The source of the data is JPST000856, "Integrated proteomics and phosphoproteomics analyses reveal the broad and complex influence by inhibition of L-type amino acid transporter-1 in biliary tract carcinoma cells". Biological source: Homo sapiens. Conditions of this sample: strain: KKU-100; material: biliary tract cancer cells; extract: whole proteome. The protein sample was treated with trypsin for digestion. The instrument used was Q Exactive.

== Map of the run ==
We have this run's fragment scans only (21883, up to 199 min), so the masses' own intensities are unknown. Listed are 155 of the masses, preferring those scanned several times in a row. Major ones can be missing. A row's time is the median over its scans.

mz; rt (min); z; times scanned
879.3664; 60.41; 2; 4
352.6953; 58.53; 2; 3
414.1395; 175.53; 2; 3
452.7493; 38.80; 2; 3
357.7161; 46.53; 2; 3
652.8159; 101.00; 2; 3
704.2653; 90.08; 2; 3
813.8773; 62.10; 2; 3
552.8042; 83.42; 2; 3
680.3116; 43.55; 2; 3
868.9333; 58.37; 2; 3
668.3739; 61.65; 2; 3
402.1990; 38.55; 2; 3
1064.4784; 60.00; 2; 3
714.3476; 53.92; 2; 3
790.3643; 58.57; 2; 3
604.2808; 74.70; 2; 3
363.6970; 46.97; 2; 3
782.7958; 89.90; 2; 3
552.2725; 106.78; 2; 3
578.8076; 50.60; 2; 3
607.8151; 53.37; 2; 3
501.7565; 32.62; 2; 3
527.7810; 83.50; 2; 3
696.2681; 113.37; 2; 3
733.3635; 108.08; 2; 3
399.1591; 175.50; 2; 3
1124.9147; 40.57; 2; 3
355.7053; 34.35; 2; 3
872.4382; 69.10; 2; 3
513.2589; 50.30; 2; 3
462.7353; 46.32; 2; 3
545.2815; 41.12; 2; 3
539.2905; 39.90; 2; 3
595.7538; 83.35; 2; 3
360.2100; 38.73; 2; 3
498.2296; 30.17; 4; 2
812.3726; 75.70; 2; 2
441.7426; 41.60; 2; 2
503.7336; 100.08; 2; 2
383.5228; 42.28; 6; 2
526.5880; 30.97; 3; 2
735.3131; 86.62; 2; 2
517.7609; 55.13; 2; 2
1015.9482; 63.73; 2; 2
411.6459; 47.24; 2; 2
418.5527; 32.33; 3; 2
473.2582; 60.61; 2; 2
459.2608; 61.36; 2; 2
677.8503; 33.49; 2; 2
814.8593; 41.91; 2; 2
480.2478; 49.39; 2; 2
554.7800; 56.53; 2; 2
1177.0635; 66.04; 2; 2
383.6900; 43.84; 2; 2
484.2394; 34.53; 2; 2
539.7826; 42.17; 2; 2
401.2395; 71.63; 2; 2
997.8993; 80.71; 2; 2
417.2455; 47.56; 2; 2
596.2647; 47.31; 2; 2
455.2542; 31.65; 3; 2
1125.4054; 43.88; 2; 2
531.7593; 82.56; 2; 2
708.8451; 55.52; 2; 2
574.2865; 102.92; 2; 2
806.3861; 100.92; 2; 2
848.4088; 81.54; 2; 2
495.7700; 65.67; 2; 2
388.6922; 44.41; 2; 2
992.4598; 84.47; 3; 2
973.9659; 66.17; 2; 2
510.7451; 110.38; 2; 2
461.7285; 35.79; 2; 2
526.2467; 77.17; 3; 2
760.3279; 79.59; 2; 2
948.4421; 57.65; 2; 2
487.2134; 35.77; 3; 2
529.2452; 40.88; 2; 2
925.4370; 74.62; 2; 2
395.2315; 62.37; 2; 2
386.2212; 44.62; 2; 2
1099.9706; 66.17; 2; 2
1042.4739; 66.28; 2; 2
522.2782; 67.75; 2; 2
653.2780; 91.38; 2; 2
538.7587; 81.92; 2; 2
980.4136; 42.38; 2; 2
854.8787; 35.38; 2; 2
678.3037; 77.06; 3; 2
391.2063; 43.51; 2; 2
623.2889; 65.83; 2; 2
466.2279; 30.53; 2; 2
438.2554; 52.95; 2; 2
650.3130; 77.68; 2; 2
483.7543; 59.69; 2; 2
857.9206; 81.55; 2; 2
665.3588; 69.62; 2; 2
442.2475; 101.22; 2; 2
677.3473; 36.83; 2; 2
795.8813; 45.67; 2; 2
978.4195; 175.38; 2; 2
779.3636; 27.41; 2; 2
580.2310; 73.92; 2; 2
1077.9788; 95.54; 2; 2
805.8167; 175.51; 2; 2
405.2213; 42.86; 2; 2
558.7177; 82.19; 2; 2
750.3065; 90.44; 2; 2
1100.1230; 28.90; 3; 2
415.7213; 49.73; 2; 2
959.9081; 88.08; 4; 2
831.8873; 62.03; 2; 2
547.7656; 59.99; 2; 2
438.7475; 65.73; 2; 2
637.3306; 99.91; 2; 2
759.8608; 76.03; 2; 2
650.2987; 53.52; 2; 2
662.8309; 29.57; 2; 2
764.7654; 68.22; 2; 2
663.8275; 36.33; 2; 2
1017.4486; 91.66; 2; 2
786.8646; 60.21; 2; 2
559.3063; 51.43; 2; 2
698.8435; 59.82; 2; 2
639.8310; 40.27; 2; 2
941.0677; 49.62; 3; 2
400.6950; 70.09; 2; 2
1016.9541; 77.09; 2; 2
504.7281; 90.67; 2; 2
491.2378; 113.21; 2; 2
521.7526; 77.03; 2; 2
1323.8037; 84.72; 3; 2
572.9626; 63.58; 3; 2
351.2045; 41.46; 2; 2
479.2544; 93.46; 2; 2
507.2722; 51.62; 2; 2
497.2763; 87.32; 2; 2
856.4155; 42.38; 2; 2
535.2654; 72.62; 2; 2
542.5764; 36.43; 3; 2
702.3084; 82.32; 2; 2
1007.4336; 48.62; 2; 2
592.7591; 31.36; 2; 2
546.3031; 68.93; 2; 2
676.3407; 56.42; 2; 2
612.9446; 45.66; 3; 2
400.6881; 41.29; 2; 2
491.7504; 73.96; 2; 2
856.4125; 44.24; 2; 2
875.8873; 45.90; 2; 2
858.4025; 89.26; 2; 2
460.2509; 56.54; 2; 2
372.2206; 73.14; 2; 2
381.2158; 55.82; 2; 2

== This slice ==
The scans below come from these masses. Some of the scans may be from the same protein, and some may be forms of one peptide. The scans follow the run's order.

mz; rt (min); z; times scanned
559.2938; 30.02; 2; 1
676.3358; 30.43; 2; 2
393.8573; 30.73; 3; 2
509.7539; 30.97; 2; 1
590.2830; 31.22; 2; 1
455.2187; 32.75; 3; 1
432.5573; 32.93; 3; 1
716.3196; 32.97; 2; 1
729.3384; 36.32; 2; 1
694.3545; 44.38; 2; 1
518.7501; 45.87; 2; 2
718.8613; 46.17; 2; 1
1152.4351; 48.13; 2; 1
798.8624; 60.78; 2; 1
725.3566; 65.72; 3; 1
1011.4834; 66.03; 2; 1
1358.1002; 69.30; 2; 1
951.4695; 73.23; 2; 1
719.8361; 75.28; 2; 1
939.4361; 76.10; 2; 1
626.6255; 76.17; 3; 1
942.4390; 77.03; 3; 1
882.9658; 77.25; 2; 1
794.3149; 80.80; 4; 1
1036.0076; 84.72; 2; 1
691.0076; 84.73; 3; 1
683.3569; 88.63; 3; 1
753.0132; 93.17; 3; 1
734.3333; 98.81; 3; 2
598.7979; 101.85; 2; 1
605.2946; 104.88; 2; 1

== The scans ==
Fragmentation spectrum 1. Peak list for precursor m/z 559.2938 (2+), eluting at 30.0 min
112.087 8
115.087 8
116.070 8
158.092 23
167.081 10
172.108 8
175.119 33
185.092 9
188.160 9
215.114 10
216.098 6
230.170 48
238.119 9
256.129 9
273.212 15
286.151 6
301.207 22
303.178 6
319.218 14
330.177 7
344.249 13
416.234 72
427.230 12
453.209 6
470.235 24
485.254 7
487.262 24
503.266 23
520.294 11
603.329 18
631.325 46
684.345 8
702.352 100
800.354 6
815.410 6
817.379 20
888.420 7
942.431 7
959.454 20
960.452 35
Peptide candidates:
1. [TMT6plex]-AN[Deamidated]SQPSAGR | 99%
Assigned peaks: imm. R-NH3 (112.087), y1-NH3 (158.092), int. PS-H2O (167.081), y1 (175.119), int. PS (185.092), y2-NH3 (215.114), int. SQ (216.098), whole tag (230.170), int. PSA-H2O (238.119), int. PSA (256.129), a1 (273.212), y3-NH3 (286.151), b1 (301.207), y3 (303.178), b2 (416.234), y5-NH3 (470.235), b3-H2O (485.254), y5 (487.262), b3 (503.266), a4 (603.329), b4 (631.325), y7-H2O (684.345), y7 (702.352), y8-NH3 (800.354), b6 (815.410), y8 (817.379)

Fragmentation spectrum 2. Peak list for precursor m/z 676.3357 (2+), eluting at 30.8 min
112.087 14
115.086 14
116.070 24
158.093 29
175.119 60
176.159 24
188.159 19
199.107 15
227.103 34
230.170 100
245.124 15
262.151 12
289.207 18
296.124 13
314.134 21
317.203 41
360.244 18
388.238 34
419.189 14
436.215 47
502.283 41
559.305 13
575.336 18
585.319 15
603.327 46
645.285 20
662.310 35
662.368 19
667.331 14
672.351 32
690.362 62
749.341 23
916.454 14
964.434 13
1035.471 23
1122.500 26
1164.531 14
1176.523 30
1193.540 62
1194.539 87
Peptide candidates:
1. [TMT6plex]-SANTSPESSSR | 99%
Assigned peaks: imm. R-NH3 (112.087), y1-NH3 (158.093), y1 (175.119), int. PE-CO (199.107), int. PE (227.103), whole tag (230.170), y2-NH3 (245.124), y2 (262.151), a1 (289.207), int. SPE-H2O (296.124), int. SPE (314.134), b1 (317.203), a2 (360.244), b2 (388.238), y4-NH3 (419.189), y4 (436.215), b3 (502.283), a4 (575.336), b4-H2O (585.319), b4 (603.327), y6-NH3 (645.285), y6 (662.310), a5 (662.368), prec-H2O^2 (667.331), b5-H2O (672.351), b5 (690.362), y7 (749.341), b7 (916.454), y9 (964.434), y10 (1035.471)

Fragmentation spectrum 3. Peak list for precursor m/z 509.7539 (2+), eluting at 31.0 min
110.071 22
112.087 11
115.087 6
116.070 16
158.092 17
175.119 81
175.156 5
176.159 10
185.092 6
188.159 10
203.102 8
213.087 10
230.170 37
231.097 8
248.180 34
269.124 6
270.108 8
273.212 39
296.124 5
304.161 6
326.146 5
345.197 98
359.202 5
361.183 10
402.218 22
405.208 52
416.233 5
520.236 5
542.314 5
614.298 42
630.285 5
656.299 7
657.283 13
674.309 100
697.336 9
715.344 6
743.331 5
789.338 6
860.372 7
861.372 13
Peptide candidates:
1. [TMT6plex]-N[Deamidated]GPDTER | 99%
Assigned peaks: imm. R-NH3 (112.087), y1-NH3 (158.092), y1 (175.119), int. PD-CO (185.092), int. TE-CO (203.102), int. PD (213.087), whole tag (230.170), int. TE (231.097), int. GPD (270.108), y2 (304.161), b1 (345.197), b2 (402.218), y3 (405.208), y4 (520.236), b4 (614.298), y6-H2O (656.299), y6-NH3 (657.283), y6 (674.309), b5-H2O (697.336), b5 (715.344)

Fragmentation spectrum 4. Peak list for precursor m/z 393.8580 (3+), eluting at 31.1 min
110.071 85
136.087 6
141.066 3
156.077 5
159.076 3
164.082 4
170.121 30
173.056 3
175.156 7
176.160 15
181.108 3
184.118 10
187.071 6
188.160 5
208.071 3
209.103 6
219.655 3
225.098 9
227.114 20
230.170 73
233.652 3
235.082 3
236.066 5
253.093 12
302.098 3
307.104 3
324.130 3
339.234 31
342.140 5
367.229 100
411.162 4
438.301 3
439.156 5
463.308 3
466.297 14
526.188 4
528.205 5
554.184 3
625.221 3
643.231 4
Peptide candidates:
1. [TMT6plex]-HVADGEDHA | 99%
Assigned peaks: imm. H (110.071), int. AD-CO (159.076), int. DG (173.056), b1^2 (184.118), int. AD (187.071), y2-H2O (209.103), int. DH-CO (225.098), y2 (227.114), whole tag (230.170), b2^2 (233.652), int. DH (253.093), int. DGE (302.098), y3-H2O (324.130), a1 (339.234), y3 (342.140), b1 (367.229), a2 (438.301), int. GEDH (439.156), b2 (466.297), y5 (528.205), y6-H2O (625.221), y6 (643.231)

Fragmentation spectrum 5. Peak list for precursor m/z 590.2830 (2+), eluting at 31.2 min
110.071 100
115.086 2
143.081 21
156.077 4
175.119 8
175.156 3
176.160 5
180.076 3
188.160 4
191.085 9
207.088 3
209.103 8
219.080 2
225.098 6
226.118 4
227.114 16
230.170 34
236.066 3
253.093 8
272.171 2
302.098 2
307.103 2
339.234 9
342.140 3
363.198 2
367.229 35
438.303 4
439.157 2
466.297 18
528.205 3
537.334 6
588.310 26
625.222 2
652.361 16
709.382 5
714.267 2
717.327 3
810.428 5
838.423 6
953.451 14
The same neutral mass as scan 4, at another charge and at about the same time. Shared peaks include that scan's b1, b2, y2, y3 and y5.
Peptide candidates:
1. [TMT6plex]-HVADGEDHA | 99%
Assigned peaks: imm. H (110.071), y2-H2O (209.103), int. DH-CO (225.098), y2 (227.114), whole tag (230.170), int. DH (253.093), int. DGE (302.098), a1 (339.234), y3 (342.140), b1 (367.229), a2 (438.303), int. GEDH (439.157), b2 (466.297), y5 (528.205), b3 (537.334), y6-H2O (625.222), b4 (652.361), b5 (709.382), y7 (714.267), a6 (810.428), b6 (838.423), b7 (953.451)

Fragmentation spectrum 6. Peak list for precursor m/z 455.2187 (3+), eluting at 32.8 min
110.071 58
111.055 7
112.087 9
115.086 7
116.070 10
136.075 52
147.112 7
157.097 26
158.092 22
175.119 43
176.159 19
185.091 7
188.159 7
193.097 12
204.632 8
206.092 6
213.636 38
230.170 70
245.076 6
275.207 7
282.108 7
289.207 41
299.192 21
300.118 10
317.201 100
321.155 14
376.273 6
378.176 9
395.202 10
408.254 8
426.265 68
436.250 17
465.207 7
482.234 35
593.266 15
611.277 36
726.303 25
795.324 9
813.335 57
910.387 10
Peptide candidates:
1. [TMT6plex]-SHPSDESGYR | 99%
Assigned peaks: imm. H (110.071), imm. R-NH3 (112.087), imm. Y (136.075), int. PS-CO (157.097), y1-NH3 (158.092), y1 (175.119), int. PS (185.091), whole tag (230.170), int. DE (245.076), int. PSD-H2O (282.108), a1 (289.207), int. PSD (300.118), b1 (317.201), y2-NH3 (321.155), y3-NH3 (378.176), y3 (395.202), a2 (426.265), b2-H2O (436.250), y4-NH3 (465.207), y4 (482.234), y5-H2O (593.266), y5 (611.277), y6 (726.303), y7-H2O (795.324), y7 (813.335), y8 (910.387)

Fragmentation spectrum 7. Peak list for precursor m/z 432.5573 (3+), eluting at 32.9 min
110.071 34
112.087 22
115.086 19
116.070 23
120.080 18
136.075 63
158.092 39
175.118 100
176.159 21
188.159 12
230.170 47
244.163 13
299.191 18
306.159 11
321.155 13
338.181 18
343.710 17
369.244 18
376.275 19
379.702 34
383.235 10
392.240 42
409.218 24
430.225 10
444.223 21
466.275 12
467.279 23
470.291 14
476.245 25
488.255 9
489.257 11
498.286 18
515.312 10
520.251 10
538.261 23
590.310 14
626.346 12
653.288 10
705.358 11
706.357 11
Peptide candidates:
1. [TMT6plex]-REQDEAYR | 99%
Assigned peaks: imm. R-NH3 (112.087), imm. Y (136.075), y1-NH3 (158.092), y1 (175.118), whole tag (230.170), y2-NH3 (321.155), y2 (338.181), b4^2 (379.702), y3 (409.218), b5^2 (444.223), b2-NH3 (498.286), b2 (515.312), y4-H2O (520.251), y4 (538.261), b3-NH3 (626.346), y5 (653.288)

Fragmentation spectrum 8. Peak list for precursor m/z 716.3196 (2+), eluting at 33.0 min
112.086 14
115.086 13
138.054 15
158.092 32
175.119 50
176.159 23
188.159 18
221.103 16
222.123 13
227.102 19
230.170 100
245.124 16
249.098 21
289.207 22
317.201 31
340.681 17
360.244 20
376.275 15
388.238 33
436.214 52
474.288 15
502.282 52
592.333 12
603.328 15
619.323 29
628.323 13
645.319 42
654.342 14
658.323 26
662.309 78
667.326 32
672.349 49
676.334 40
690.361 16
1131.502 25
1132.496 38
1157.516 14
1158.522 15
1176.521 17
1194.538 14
Compared with scan 2, this peptide measures about 79.97 Da heavier. The peaks in common include scan 2's b1, b2, b3, b4, y1, y4 and y6.
Peptide candidates:
1. [TMT6plex]-SANTS[Phospho]PESSSR | 99%
Assigned peaks: imm. R-NH3 (112.086), y1-NH3 (158.092), y1 (175.119), int. PE (227.102), whole tag (230.170), y2-NH3 (245.124), a1 (289.207), b1 (317.201), a2 (360.244), b2 (388.238), y4 (436.214), a3 (474.288), b3 (502.282), b4 (603.328), y6 (662.309), prec-H3PO4^2 (667.326), b5-H3PO4 (672.349)

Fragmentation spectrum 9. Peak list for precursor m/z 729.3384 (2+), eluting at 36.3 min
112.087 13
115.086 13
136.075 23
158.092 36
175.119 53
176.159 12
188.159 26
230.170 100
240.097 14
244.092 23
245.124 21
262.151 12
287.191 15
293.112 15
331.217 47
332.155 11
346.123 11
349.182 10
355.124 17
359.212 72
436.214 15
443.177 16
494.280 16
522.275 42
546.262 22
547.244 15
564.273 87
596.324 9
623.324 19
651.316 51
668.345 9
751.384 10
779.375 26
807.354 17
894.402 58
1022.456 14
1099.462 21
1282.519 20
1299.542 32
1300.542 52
Peptide candidates:
1. [TMT6plex]-EYEQDQSSSR | 99%
Assigned peaks: imm. R-NH3 (112.087), imm. Y (136.075), y1-NH3 (158.092), y1 (175.119), whole tag (230.170), int. QD (244.092), y2-NH3 (245.124), y2 (262.151), int. YE (293.112), a1 (331.217), y3-NH3 (332.155), y3 (349.182), b1 (359.212), y4 (436.214), a2 (494.280), b2 (522.275), y5-H2O (546.262), y5-NH3 (547.244), y5 (564.273), a3 (623.324), b3 (651.316), a4 (751.384), b4 (779.375), y7 (807.354), b5 (894.402), b6 (1022.456), y9 (1099.462)

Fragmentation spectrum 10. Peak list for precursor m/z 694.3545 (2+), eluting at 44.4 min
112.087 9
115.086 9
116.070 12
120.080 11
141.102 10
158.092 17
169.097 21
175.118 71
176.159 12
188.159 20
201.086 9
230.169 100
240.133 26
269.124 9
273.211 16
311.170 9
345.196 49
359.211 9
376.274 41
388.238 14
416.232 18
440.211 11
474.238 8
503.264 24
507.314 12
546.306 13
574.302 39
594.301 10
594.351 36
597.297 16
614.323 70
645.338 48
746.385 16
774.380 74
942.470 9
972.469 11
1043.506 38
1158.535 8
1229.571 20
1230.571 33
Peptide candidates:
1. [TMT6plex]-DASAAEPAAAER | 99%
Assigned peaks: imm. R-NH3 (112.087), int. PA-CO (141.102), y1-NH3 (158.092), int. PA (169.097), y1 (175.118), int. AE (201.086), whole tag (230.169), int. PAA (240.133), int. PAAA (311.170), b1 (345.196), a2 (388.238), b2 (416.232), int. PAAAE (440.211), b3 (503.264), a4 (546.306), b4 (574.302), y6-NH3 (597.297), y6 (614.323), b5 (645.338), a6 (746.385), b6 (774.380), b8 (942.470), y10 (972.469), y11 (1043.506)

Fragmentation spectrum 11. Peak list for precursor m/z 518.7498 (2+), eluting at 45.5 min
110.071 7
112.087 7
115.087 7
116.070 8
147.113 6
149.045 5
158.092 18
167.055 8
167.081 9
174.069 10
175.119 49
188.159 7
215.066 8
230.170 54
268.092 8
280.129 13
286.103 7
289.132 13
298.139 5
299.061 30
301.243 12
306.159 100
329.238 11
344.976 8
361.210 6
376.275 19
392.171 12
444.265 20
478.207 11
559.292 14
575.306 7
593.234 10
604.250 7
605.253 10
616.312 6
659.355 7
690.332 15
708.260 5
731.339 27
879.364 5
Peptide candidates:
1. [TMT6plex]-AEDADMR | 50%
2. something else | 50%
Assigned peaks: imm. R-NH3 (112.087), y1-NH3 (158.092), y1 (175.119), whole tag (230.170), y2-NH3 (289.132), y2 (306.159), b4 (616.312), b5 (731.339)

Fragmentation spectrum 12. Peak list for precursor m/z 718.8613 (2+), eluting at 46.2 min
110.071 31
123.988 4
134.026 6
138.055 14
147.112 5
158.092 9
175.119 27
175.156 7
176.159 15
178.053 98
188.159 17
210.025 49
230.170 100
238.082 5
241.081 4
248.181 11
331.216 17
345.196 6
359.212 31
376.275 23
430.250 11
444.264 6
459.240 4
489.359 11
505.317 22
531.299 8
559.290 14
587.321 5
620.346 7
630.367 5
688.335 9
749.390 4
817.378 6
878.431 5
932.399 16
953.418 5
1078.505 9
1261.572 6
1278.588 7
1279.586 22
Peptide candidates:
1. [TMT6plex]-EAEEEDEK[TMT6plex] | 99%
Assigned peaks: whole tag (230.170), a1 (331.216), b1 (359.212), y1 (376.275), b2 (430.250), y2 (505.317), a3 (531.299), b3 (559.290), y3 (620.346), b4 (688.335), y4 (749.390), b5 (817.378), y5 (878.431), b6 (932.399), y7 (1078.505)

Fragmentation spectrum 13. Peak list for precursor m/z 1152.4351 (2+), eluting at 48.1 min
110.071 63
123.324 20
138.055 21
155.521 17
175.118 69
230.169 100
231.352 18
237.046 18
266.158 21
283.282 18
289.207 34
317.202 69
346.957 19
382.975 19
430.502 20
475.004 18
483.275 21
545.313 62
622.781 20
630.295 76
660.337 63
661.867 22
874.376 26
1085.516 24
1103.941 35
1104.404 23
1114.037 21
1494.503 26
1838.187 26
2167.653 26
Peptide candidates:
1. [TMT6plex]-SLDDS[Phospho]EEDDDEDSGHSSR | 90%
Assigned peaks: imm. H (110.071), y1 (175.118), whole tag (230.169), a1 (289.207), b1 (317.202), b3 (545.313), y6 (630.295), b4 (660.337), y8 (874.376), y10 (1104.404)

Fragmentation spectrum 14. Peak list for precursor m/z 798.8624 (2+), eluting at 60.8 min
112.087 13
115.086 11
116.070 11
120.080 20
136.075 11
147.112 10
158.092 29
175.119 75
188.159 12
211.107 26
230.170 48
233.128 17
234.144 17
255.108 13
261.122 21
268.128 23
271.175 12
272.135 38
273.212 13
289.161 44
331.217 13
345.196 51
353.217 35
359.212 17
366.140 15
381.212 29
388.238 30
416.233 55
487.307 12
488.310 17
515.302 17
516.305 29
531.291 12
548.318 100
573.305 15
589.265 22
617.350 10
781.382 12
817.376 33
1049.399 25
Peptide candidates:
1. [TMT6plex]-EDDC[Carbamidomethyl]GQDPYIR | 90%
Assigned peaks: imm. R-NH3 (112.087), imm. Y (136.075), y1-NH3 (158.092), y1 (175.119), whole tag (230.170), y2-NH3 (271.175), a1 (331.217), b1 (359.212), y4-NH3 (531.291), y4 (548.318), b3 (589.265), b7 (1049.399)

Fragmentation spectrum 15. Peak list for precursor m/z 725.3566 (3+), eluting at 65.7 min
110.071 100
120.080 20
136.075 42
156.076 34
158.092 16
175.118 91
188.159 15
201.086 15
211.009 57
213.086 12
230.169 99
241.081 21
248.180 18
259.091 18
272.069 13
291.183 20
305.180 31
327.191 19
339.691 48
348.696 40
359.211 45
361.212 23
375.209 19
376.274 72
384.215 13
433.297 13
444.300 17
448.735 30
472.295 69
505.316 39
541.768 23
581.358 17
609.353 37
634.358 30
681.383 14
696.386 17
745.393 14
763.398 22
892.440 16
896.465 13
Peptide candidates:
1. [TMT6plex]-ELHSAEEGAEEEEEK[TMT6plex] | 99%
Assigned peaks: imm. H (110.071), int. AE (201.086), whole tag (230.169), int. EE-H2O (241.081), int. EE (259.091), b3^2 (305.180), b4-H2O^2 (339.691), b4^2 (348.696), b1 (359.211), b5-H2O^2 (375.209), y1 (376.274), b5^2 (384.215), a2 (444.300), b6^2 (448.735), b2 (472.295), y2 (505.316), b8^2 (541.768), a3 (581.358), b3 (609.353), y3 (634.358), b4 (696.386), y4-H2O (745.393), y4 (763.398), y5 (892.440), b6 (896.465)

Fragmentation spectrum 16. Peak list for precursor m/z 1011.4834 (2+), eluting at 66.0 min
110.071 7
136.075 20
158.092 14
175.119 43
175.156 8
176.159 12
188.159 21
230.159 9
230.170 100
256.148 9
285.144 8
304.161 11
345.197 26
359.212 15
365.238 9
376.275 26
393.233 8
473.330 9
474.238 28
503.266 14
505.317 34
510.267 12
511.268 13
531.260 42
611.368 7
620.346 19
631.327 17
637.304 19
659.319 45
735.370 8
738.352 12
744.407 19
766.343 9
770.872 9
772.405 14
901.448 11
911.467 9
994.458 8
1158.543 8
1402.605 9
Peptide candidates:
1. [TMT6plex]-DGEQIEQEEDDEK[TMT6plex] | 98%
Assigned peaks: whole tag (230.170), b1 (345.197), y1 (376.275), a3 (503.266), y2 (505.317), b3 (531.260), y3 (620.346), a4 (631.327), b4 (659.319), y4 (735.370), a5 (744.407), b5 (772.405), b6 (901.448), b8 (1158.543), b10 (1402.605)

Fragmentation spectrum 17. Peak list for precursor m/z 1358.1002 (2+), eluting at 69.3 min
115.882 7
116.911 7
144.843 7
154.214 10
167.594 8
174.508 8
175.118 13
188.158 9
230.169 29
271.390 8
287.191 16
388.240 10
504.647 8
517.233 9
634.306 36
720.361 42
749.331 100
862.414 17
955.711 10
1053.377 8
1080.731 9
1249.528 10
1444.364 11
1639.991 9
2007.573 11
Peptide candidates:
1. [TMT6plex]-GTMDDISQEEGSSQGEDSVSGSQR | 90%
Assigned peaks: y1 (175.118), whole tag (230.169), b1 (287.191), b2 (388.240), y5-NH3 (517.233), b4 (634.306), y7 (720.361), b5 (749.331), b6 (862.414)

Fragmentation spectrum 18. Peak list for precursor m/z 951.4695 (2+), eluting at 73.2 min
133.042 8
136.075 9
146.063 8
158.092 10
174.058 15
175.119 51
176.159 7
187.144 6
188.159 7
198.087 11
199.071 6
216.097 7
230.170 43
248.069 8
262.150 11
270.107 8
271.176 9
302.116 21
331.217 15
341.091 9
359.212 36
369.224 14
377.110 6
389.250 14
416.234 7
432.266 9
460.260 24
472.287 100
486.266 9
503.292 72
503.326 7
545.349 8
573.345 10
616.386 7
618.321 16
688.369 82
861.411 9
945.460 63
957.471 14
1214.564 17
Peptide candidates:
1. [TMT6plex]-ETLDPGDPETN[Deamidated]NTIR | 98%
Assigned peaks: y1-NH3 (158.092), y1 (175.119), int. NT-H2O (198.087), int. NT (216.097), whole tag (230.170), int. DPG (270.107), y2-NH3 (271.176), a1 (331.217), b1 (359.212), y3 (389.250), a2 (432.266), b2 (460.260), y4-NH3 (486.266), y4 (503.292), a3 (545.349), b3 (573.345), y5 (618.321), b4 (688.369), y8 (945.460), b7 (957.471), y11 (1214.564)

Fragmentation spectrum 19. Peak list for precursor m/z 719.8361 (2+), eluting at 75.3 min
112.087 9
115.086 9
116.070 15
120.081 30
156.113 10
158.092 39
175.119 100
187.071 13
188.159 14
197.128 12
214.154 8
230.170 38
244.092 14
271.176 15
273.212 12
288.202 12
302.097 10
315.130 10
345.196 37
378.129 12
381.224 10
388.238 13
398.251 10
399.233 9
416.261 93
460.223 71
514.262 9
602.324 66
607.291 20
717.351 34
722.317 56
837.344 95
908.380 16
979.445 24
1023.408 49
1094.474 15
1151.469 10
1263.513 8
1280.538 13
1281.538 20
Peptide candidates:
1. [TMT6plex]-DDFDDADQLR | 99%
Assigned peaks: imm. R-NH3 (112.087), imm. F (120.081), y1-NH3 (158.092), y1 (175.119), int. DA (187.071), whole tag (230.170), int. DQ (244.092), y2-NH3 (271.176), y2 (288.202), int. DDA (302.097), int. ADQ (315.130), b1 (345.196), int. DFD (378.129), y3-H2O (398.251), y3-NH3 (399.233), y3 (416.261), b2 (460.223), y4-NH3 (514.262), y5 (602.324), b3 (607.291), y6 (717.351), b4 (722.317), b5 (837.344), b6 (908.380), y8 (979.445), b7 (1023.408), y9 (1094.474), b8 (1151.469)

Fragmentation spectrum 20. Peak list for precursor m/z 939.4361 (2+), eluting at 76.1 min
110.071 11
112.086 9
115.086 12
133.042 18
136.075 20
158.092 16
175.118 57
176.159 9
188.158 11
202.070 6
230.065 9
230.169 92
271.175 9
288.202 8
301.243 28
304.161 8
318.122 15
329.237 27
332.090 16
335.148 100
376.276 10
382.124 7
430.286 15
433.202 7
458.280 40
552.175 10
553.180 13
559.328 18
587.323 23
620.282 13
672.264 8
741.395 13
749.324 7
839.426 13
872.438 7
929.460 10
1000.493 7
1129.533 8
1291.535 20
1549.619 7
Peptide candidates:
1. [TMT6plex]-VEEPGMGAEEAVDC[Carbamidomethyl]R | 99%
Assigned peaks: imm. R-NH3 (112.086), imm. C(cam) (133.042), y1-NH3 (158.092), y1 (175.118), whole tag (230.169), a1 (301.243), y2-NH3 (318.122), b1 (329.237), y2 (335.148), a2 (430.286), b2 (458.280), a3 (559.328), b3 (587.323), y5 (620.282), b5 (741.395), y6 (749.324), b6 (872.438), b7 (929.460), b8 (1000.493), b9 (1129.533), y12 (1291.535), y14 (1549.619)

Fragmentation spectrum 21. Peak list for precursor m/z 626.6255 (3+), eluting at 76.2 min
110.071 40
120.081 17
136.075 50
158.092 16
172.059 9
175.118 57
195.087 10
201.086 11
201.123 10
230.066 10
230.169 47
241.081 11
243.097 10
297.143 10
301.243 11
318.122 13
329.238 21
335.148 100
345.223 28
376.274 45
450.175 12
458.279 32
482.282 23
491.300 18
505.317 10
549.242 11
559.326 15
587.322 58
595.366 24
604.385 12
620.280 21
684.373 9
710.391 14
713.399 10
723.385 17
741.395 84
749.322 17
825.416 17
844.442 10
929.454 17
The same neutral mass as scan 20, at another charge and at about the same time. Recurring here: scan 20's b2, b3, b5, b7, y1, y2, y5 and y6.
Peptide candidates:
1. [TMT6plex]-VEEPGMGAEEAVDC[Carbamidomethyl]R | 99%
Assigned peaks: y1-NH3 (158.092), y1 (175.118), int. AE (201.086), whole tag (230.169), a1 (301.243), y2-NH3 (318.122), b1 (329.238), y2 (335.148), y3 (450.175), b2 (458.279), y4 (549.242), a3 (559.326), b3 (587.322), y5 (620.280), b4 (684.373), a5 (713.399), b5-H2O (723.385), b5 (741.395), y6 (749.322), b7 (929.454)

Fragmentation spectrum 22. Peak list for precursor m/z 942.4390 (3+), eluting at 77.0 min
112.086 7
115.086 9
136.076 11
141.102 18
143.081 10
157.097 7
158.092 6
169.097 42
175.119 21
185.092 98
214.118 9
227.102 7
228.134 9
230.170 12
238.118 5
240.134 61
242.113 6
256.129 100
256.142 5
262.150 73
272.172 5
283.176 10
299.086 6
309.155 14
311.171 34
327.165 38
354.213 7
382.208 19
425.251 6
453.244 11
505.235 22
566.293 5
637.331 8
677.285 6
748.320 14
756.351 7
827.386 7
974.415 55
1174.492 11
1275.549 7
Peptide candidates:
1. [Acetyl]-AAAAPAAAAASSEAPAASATAEPEAGDQDSR | 90%
Assigned peaks: imm. R-NH3 (112.086), int. AA-CO (115.086), int. AP-CO (141.102), int. AA (143.081), a2 (157.097), y1-NH3 (158.092), int. AP (169.097), y1 (175.119), b2 (185.092), int. AAA (214.118), int. EP (227.102), a3 (228.134), b3-H2O (238.118), int. AAP (240.134), b3 (256.129), y2 (262.150), b4-H2O (309.155), int. AAAP (311.171), b4 (327.165), int. PAAAA (382.208), int. PAAAAA (453.244), y4 (505.235), b7 (566.293), b8 (637.331), y6 (677.285), y7 (748.320), y9 (974.415), y11 (1174.492), y12 (1275.549)

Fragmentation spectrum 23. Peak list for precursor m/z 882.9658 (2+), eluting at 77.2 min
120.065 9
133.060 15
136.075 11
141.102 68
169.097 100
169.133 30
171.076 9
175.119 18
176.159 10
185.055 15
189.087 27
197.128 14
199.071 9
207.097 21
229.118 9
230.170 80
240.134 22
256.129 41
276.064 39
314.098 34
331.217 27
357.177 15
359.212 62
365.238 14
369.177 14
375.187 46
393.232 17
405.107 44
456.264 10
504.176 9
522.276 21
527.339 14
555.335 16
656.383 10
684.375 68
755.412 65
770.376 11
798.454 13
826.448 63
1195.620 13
Peptide candidates:
1. [TMT6plex]-EPVEAAPAAEPVPAST | 99%
Assigned peaks: y1 (120.065), y2-H2O (189.087), y2 (207.097), whole tag (230.170), int. AAP (240.134), int. PAS (256.129), a1 (331.217), y4-H2O (357.177), b1 (359.212), int. EAAP (369.177), y4 (375.187), b2 (456.264), a3 (527.339), b3 (555.335), a4 (656.383), b4 (684.375), b5 (755.412), a6 (798.454), b6 (826.448)

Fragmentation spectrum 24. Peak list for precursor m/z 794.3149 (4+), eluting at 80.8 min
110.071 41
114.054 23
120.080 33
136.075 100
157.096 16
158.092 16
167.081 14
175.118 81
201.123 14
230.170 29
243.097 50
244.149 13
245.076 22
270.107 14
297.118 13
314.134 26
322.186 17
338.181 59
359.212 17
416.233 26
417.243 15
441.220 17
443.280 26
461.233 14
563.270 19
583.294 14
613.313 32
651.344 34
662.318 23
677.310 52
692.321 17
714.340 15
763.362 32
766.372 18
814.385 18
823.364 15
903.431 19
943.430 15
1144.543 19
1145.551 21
Peptide candidates:
1. [TMT6plex]-EGM[Oxidation]NPS[Phospho]YDEYADSDEDQHDAYLER | 30%
2. [TMT6plex]-EGM[Oxidation]NPSYDEYADS[Phospho]DEDQHDAYLER | 30%
3. [TMT6plex]-EGM[Oxidation]NPSY[Phospho]DEYADSDEDQHDAYLER | 15%
4. [TMT6plex]-EGM[Oxidation]NPSYDEY[Phospho]ADSDEDQHDAYLER | 10%
Assigned peaks for the leading candidate: imm. H (110.071), imm. Y (136.075), y1-NH3 (158.092), y1 (175.118), whole tag (230.170), int. DE (245.076), b1 (359.212), b2 (416.233), y3 (417.243), b3 (563.270), b4-CH4SO (613.313), y5 (651.344), b4 (677.310), y6 (766.372), y7 (903.431)

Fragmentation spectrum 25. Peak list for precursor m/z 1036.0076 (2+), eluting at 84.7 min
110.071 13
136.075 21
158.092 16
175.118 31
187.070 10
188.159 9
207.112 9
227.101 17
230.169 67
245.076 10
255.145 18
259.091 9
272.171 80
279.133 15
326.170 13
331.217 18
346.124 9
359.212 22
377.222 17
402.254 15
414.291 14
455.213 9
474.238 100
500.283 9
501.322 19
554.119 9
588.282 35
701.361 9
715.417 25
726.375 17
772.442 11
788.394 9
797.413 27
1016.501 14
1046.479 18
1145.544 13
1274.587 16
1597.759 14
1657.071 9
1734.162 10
Peptide candidates:
1. [TMT6plex]-EN[Deamidated]NISEEVEAPEVEPR | 99%
Assigned peaks: y1-NH3 (158.092), y1 (175.118), int. PE (227.101), whole tag (230.169), y2-NH3 (255.145), int. EE (259.091), y2 (272.171), int. PEV (326.170), a1 (331.217), int. SEE (346.124), b1 (359.212), y8-NH3^2 (455.213), b2 (474.238), y4 (500.283), b3 (588.282), b4 (701.361), y6 (726.375), b5 (788.394), y7 (797.413), b7 (1046.479), b8 (1145.544), b9 (1274.587), y14 (1597.759)

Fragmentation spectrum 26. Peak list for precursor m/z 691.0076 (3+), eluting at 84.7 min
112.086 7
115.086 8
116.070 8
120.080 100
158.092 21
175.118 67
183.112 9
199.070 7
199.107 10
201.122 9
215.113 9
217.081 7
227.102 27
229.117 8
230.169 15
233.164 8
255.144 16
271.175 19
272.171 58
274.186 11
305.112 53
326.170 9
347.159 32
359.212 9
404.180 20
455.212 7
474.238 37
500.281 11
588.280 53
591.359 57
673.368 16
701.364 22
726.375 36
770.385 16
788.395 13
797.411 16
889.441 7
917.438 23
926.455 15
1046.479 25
Same neutral mass as scan 25, in a different charge state and at about the same time. The peaks in common include that scan's b4, b5, b7, y1, y2, y4, y6 and y7.
Peptide candidates:
1. [TMT6plex]-EN[Deamidated]NISEEVEAPEVEPR | 95%
Assigned peaks: imm. R-NH3 (112.086), y1-NH3 (158.092), y1 (175.118), int. IS-H2O (183.112), int. SE-H2O (199.070), int. PE-CO (199.107), int. IS (201.122), int. SE (217.081), int. PE (227.102), int. EV (229.117), whole tag (230.169), y2-NH3 (255.144), y2 (272.171), int. PEV (326.170), b1 (359.212), int. PEVE (455.212), b2 (474.238), y4 (500.281), b3 (588.280), a4 (673.368), b4 (701.364), y6 (726.375), b5-H2O (770.385), b5 (788.395), y7 (797.411), a6 (889.441), b6 (917.438), y8 (926.455), b7 (1046.479)

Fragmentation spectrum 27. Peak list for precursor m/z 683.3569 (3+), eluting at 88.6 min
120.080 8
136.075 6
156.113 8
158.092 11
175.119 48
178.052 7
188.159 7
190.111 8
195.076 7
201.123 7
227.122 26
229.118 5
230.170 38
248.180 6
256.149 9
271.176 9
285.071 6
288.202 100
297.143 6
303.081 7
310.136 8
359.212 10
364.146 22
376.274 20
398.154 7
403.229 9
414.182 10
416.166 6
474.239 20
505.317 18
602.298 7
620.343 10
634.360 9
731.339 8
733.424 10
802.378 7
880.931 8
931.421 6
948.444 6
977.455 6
Peptide candidates:
1. [TMT6plex]-EDQEAEK[TMT6plex]LEDDIR | 99%
Assigned peaks: y1-NH3 (158.092), y1 (175.119), int. DI-CO (201.123), int. DI (229.118), whole tag (230.170), y2-NH3 (271.176), y2 (288.202), b1 (359.212), y3 (403.229), b2 (474.239), b3 (602.298), b4 (731.339), b5 (802.378), b11^2 (880.931), b6 (931.421)

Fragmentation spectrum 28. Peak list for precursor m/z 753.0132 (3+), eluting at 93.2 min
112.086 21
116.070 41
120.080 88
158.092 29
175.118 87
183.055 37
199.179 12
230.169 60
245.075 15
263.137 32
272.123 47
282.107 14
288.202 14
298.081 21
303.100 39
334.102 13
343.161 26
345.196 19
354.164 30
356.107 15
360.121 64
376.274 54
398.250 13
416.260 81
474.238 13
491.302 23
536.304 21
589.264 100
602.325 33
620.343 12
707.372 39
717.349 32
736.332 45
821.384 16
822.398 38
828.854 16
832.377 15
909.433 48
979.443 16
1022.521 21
Against scan 19, this peptide measures about 818.36 Da heavier. Shared peaks include that scan's b1, y1, y2, y3, y5, y6 and y8.
Peptide candidates:
1. [TMT6plex]-DEDFVGRDDFDDADQLR | 99%
Assigned peaks: imm. R-NH3 (112.086), imm. F (120.080), y1-NH3 (158.092), y1 (175.118), whole tag (230.169), int. ED (245.075), y2 (288.202), b1 (345.196), y3-H2O (398.250), y3 (416.260), b2 (474.238), b3 (589.264), y5 (602.325), y6 (717.349), b4 (736.332), y7 (832.377), y8 (979.443)

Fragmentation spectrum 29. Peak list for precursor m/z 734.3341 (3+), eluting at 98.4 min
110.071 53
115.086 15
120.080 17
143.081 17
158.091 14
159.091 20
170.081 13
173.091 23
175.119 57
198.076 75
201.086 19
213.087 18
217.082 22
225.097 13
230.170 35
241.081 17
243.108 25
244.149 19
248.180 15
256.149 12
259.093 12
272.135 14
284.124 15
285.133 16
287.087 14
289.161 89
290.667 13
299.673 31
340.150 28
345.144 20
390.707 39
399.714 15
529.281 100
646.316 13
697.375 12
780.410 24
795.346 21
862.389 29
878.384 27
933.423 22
Peptide candidates:
1. [TMT6plex]-TES[Phospho]PATAAETASEELDNR | 85%
2. something else | 15%
Assigned peaks: y1-NH3 (158.091), y1 (175.119), whole tag (230.170), y2-NH3 (272.135), y2 (289.161), b3-H3PO4 (529.281), y5 (646.316), b5-H3PO4 (697.375), b5 (795.346), y7 (862.389), b6-H2O (878.384), y8 (933.423)

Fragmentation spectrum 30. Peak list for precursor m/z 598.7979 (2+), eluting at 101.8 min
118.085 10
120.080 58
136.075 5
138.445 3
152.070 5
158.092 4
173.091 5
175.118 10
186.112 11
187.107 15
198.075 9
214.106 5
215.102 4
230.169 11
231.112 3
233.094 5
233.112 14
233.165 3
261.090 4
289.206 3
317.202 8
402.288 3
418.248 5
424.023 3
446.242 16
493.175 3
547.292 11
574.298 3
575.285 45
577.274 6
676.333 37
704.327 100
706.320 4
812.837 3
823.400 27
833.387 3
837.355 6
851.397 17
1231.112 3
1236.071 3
Peptide candidates:
1. [TMT6plex]-SEEEFIDV | 99%
Assigned peaks: y1 (118.085), imm. F (120.080), y2-H2O (215.102), whole tag (230.169), y2 (233.112), a1 (289.206), b1 (317.202), a2 (418.248), b2 (446.242), a3 (547.292), b3 (575.285), a4 (676.333), b4 (704.327), a5 (823.400), b5-H2O (833.387), b5 (851.397)

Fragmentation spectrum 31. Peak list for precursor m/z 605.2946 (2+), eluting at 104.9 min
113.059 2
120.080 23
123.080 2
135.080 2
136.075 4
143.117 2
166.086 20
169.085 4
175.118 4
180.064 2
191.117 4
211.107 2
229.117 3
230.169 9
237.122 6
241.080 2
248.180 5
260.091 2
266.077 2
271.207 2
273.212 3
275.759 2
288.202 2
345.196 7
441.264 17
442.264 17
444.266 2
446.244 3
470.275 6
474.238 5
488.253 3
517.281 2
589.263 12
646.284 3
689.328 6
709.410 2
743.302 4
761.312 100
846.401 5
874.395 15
Peptide candidates:
1. [TMT6plex]-DEDGDLVAF | 99%
Assigned peaks: imm. F (120.080), y1 (166.086), int. DL (229.117), whole tag (230.169), y2 (237.122), b1 (345.196), a2 (446.244), b2 (474.238), b3 (589.263), b4 (646.284), b5-H2O (743.302), b5 (761.312), a6 (846.401), b6 (874.395)

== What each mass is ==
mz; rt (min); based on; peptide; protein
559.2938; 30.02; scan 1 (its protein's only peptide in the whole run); [TMT6plex]-AN[Deamidated]SQPSAGR; RPA2 (rests on one peptide)
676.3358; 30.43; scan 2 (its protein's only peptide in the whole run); [TMT6plex]-SANTSPESSSR; BCL3 (rests on one peptide)
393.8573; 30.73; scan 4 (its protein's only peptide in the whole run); [TMT6plex]-HVADGEDHA; ACP2 (rests on one peptide)
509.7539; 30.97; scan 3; [TMT6plex]-N[Deamidated]GPDTER; UBE3A
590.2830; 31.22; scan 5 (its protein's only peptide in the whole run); [TMT6plex]-HVADGEDHA; ACP2 (rests on one peptide)
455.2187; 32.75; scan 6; [TMT6plex]-SHPSDESGYR; a variant or close relative of PPHLN1
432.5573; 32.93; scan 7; [TMT6plex]-REQDEAYR; FAF1
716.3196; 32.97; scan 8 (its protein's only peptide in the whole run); [TMT6plex]-SANTS[Phospho]PESSSR; BCL3 (rests on one peptide)
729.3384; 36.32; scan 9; [TMT6plex]-EYEQDQSSSR; ZC3H13
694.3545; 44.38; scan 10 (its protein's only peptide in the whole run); [TMT6plex]-DASAAEPAAAER; ZNHIT2 (rests on one peptide)
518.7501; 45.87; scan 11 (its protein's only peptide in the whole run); [TMT6plex]-AEDADMR (uncertain); SNAP25, if the peptide is right (rests on one peptide)
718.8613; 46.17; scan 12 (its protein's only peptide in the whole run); [TMT6plex]-EAEEEDEK[TMT6plex]; NDC80 (rests on one peptide)
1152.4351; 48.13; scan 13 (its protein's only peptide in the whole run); [TMT6plex]-SLDDS[Phospho]EEDDDEDSGHSSR; PKD2 (rests on one peptide)
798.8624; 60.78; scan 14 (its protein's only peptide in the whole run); [TMT6plex]-EDDC[Carbamidomethyl]GQDPYIR; Mgu (rests on one peptide)
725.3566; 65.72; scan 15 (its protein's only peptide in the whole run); [TMT6plex]-ELHSAEEGAEEEEEK[TMT6plex]; DTNB (rests on one peptide)
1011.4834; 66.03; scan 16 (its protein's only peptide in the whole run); [TMT6plex]-DGEQIEQEEDDEK[TMT6plex]; NCAM1 (rests on one peptide)
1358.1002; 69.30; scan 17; [TMT6plex]-GTMDDISQEEGSSQGEDSVSGSQR; SMC1A
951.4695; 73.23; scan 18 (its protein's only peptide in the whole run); [TMT6plex]-ETLDPGDPETN[Deamidated]NTIR; PRPF39 (rests on one peptide)
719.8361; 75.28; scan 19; [TMT6plex]-DDFDDADQLR; NDFIP1
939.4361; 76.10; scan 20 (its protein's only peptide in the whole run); [TMT6plex]-VEEPGMGAEEAVDC[Carbamidomethyl]R; NOTCH3 (rests on one peptide)
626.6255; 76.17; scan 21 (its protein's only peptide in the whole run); [TMT6plex]-VEEPGMGAEEAVDC[Carbamidomethyl]R; NOTCH3 (rests on one peptide)
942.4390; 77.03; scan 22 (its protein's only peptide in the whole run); [Acetyl]-AAAAPAAAAASSEAPAASATAEPEAGDQDSR; RASA2 (rests on one peptide)
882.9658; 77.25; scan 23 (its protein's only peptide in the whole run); [TMT6plex]-EPVEAAPAAEPVPAST; CLPP (rests on one peptide)
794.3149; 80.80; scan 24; [TMT6plex]-EGM[Oxidation]NPS[Phospho]YDEYADSDEDQHDAYLER (site uncertain); SSRP1
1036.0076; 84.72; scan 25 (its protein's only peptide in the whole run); [TMT6plex]-EN[Deamidated]NISEEVEAPEVEPR; PCIF1 (rests on one peptide)
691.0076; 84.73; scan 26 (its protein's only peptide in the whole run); [TMT6plex]-EN[Deamidated]NISEEVEAPEVEPR; PCIF1 (rests on one peptide)
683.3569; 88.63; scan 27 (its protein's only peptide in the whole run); [TMT6plex]-EDQEAEK[TMT6plex]LEDDIR; TRIM22 (rests on one peptide)
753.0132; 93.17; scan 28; [TMT6plex]-DEDFVGRDDFDDADQLR; NDFIP1
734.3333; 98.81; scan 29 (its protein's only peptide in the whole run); [TMT6plex]-TES[Phospho]PATAAETASEELDNR; SMC4 (rests on one peptide)
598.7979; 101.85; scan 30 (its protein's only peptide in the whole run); [TMT6plex]-SEEEFIDV; SFR1 (rests on one peptide)
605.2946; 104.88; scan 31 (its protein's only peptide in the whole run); [TMT6plex]-DEDGDLVAF; SQSTM1 (rests on one peptide)

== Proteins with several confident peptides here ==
- Scans 19 and 28: 2 peptides of NEDD4 family-interacting protein 1 (NDFIP1, Q9BT67). These scans cover residues 95-111 of its 221 residues.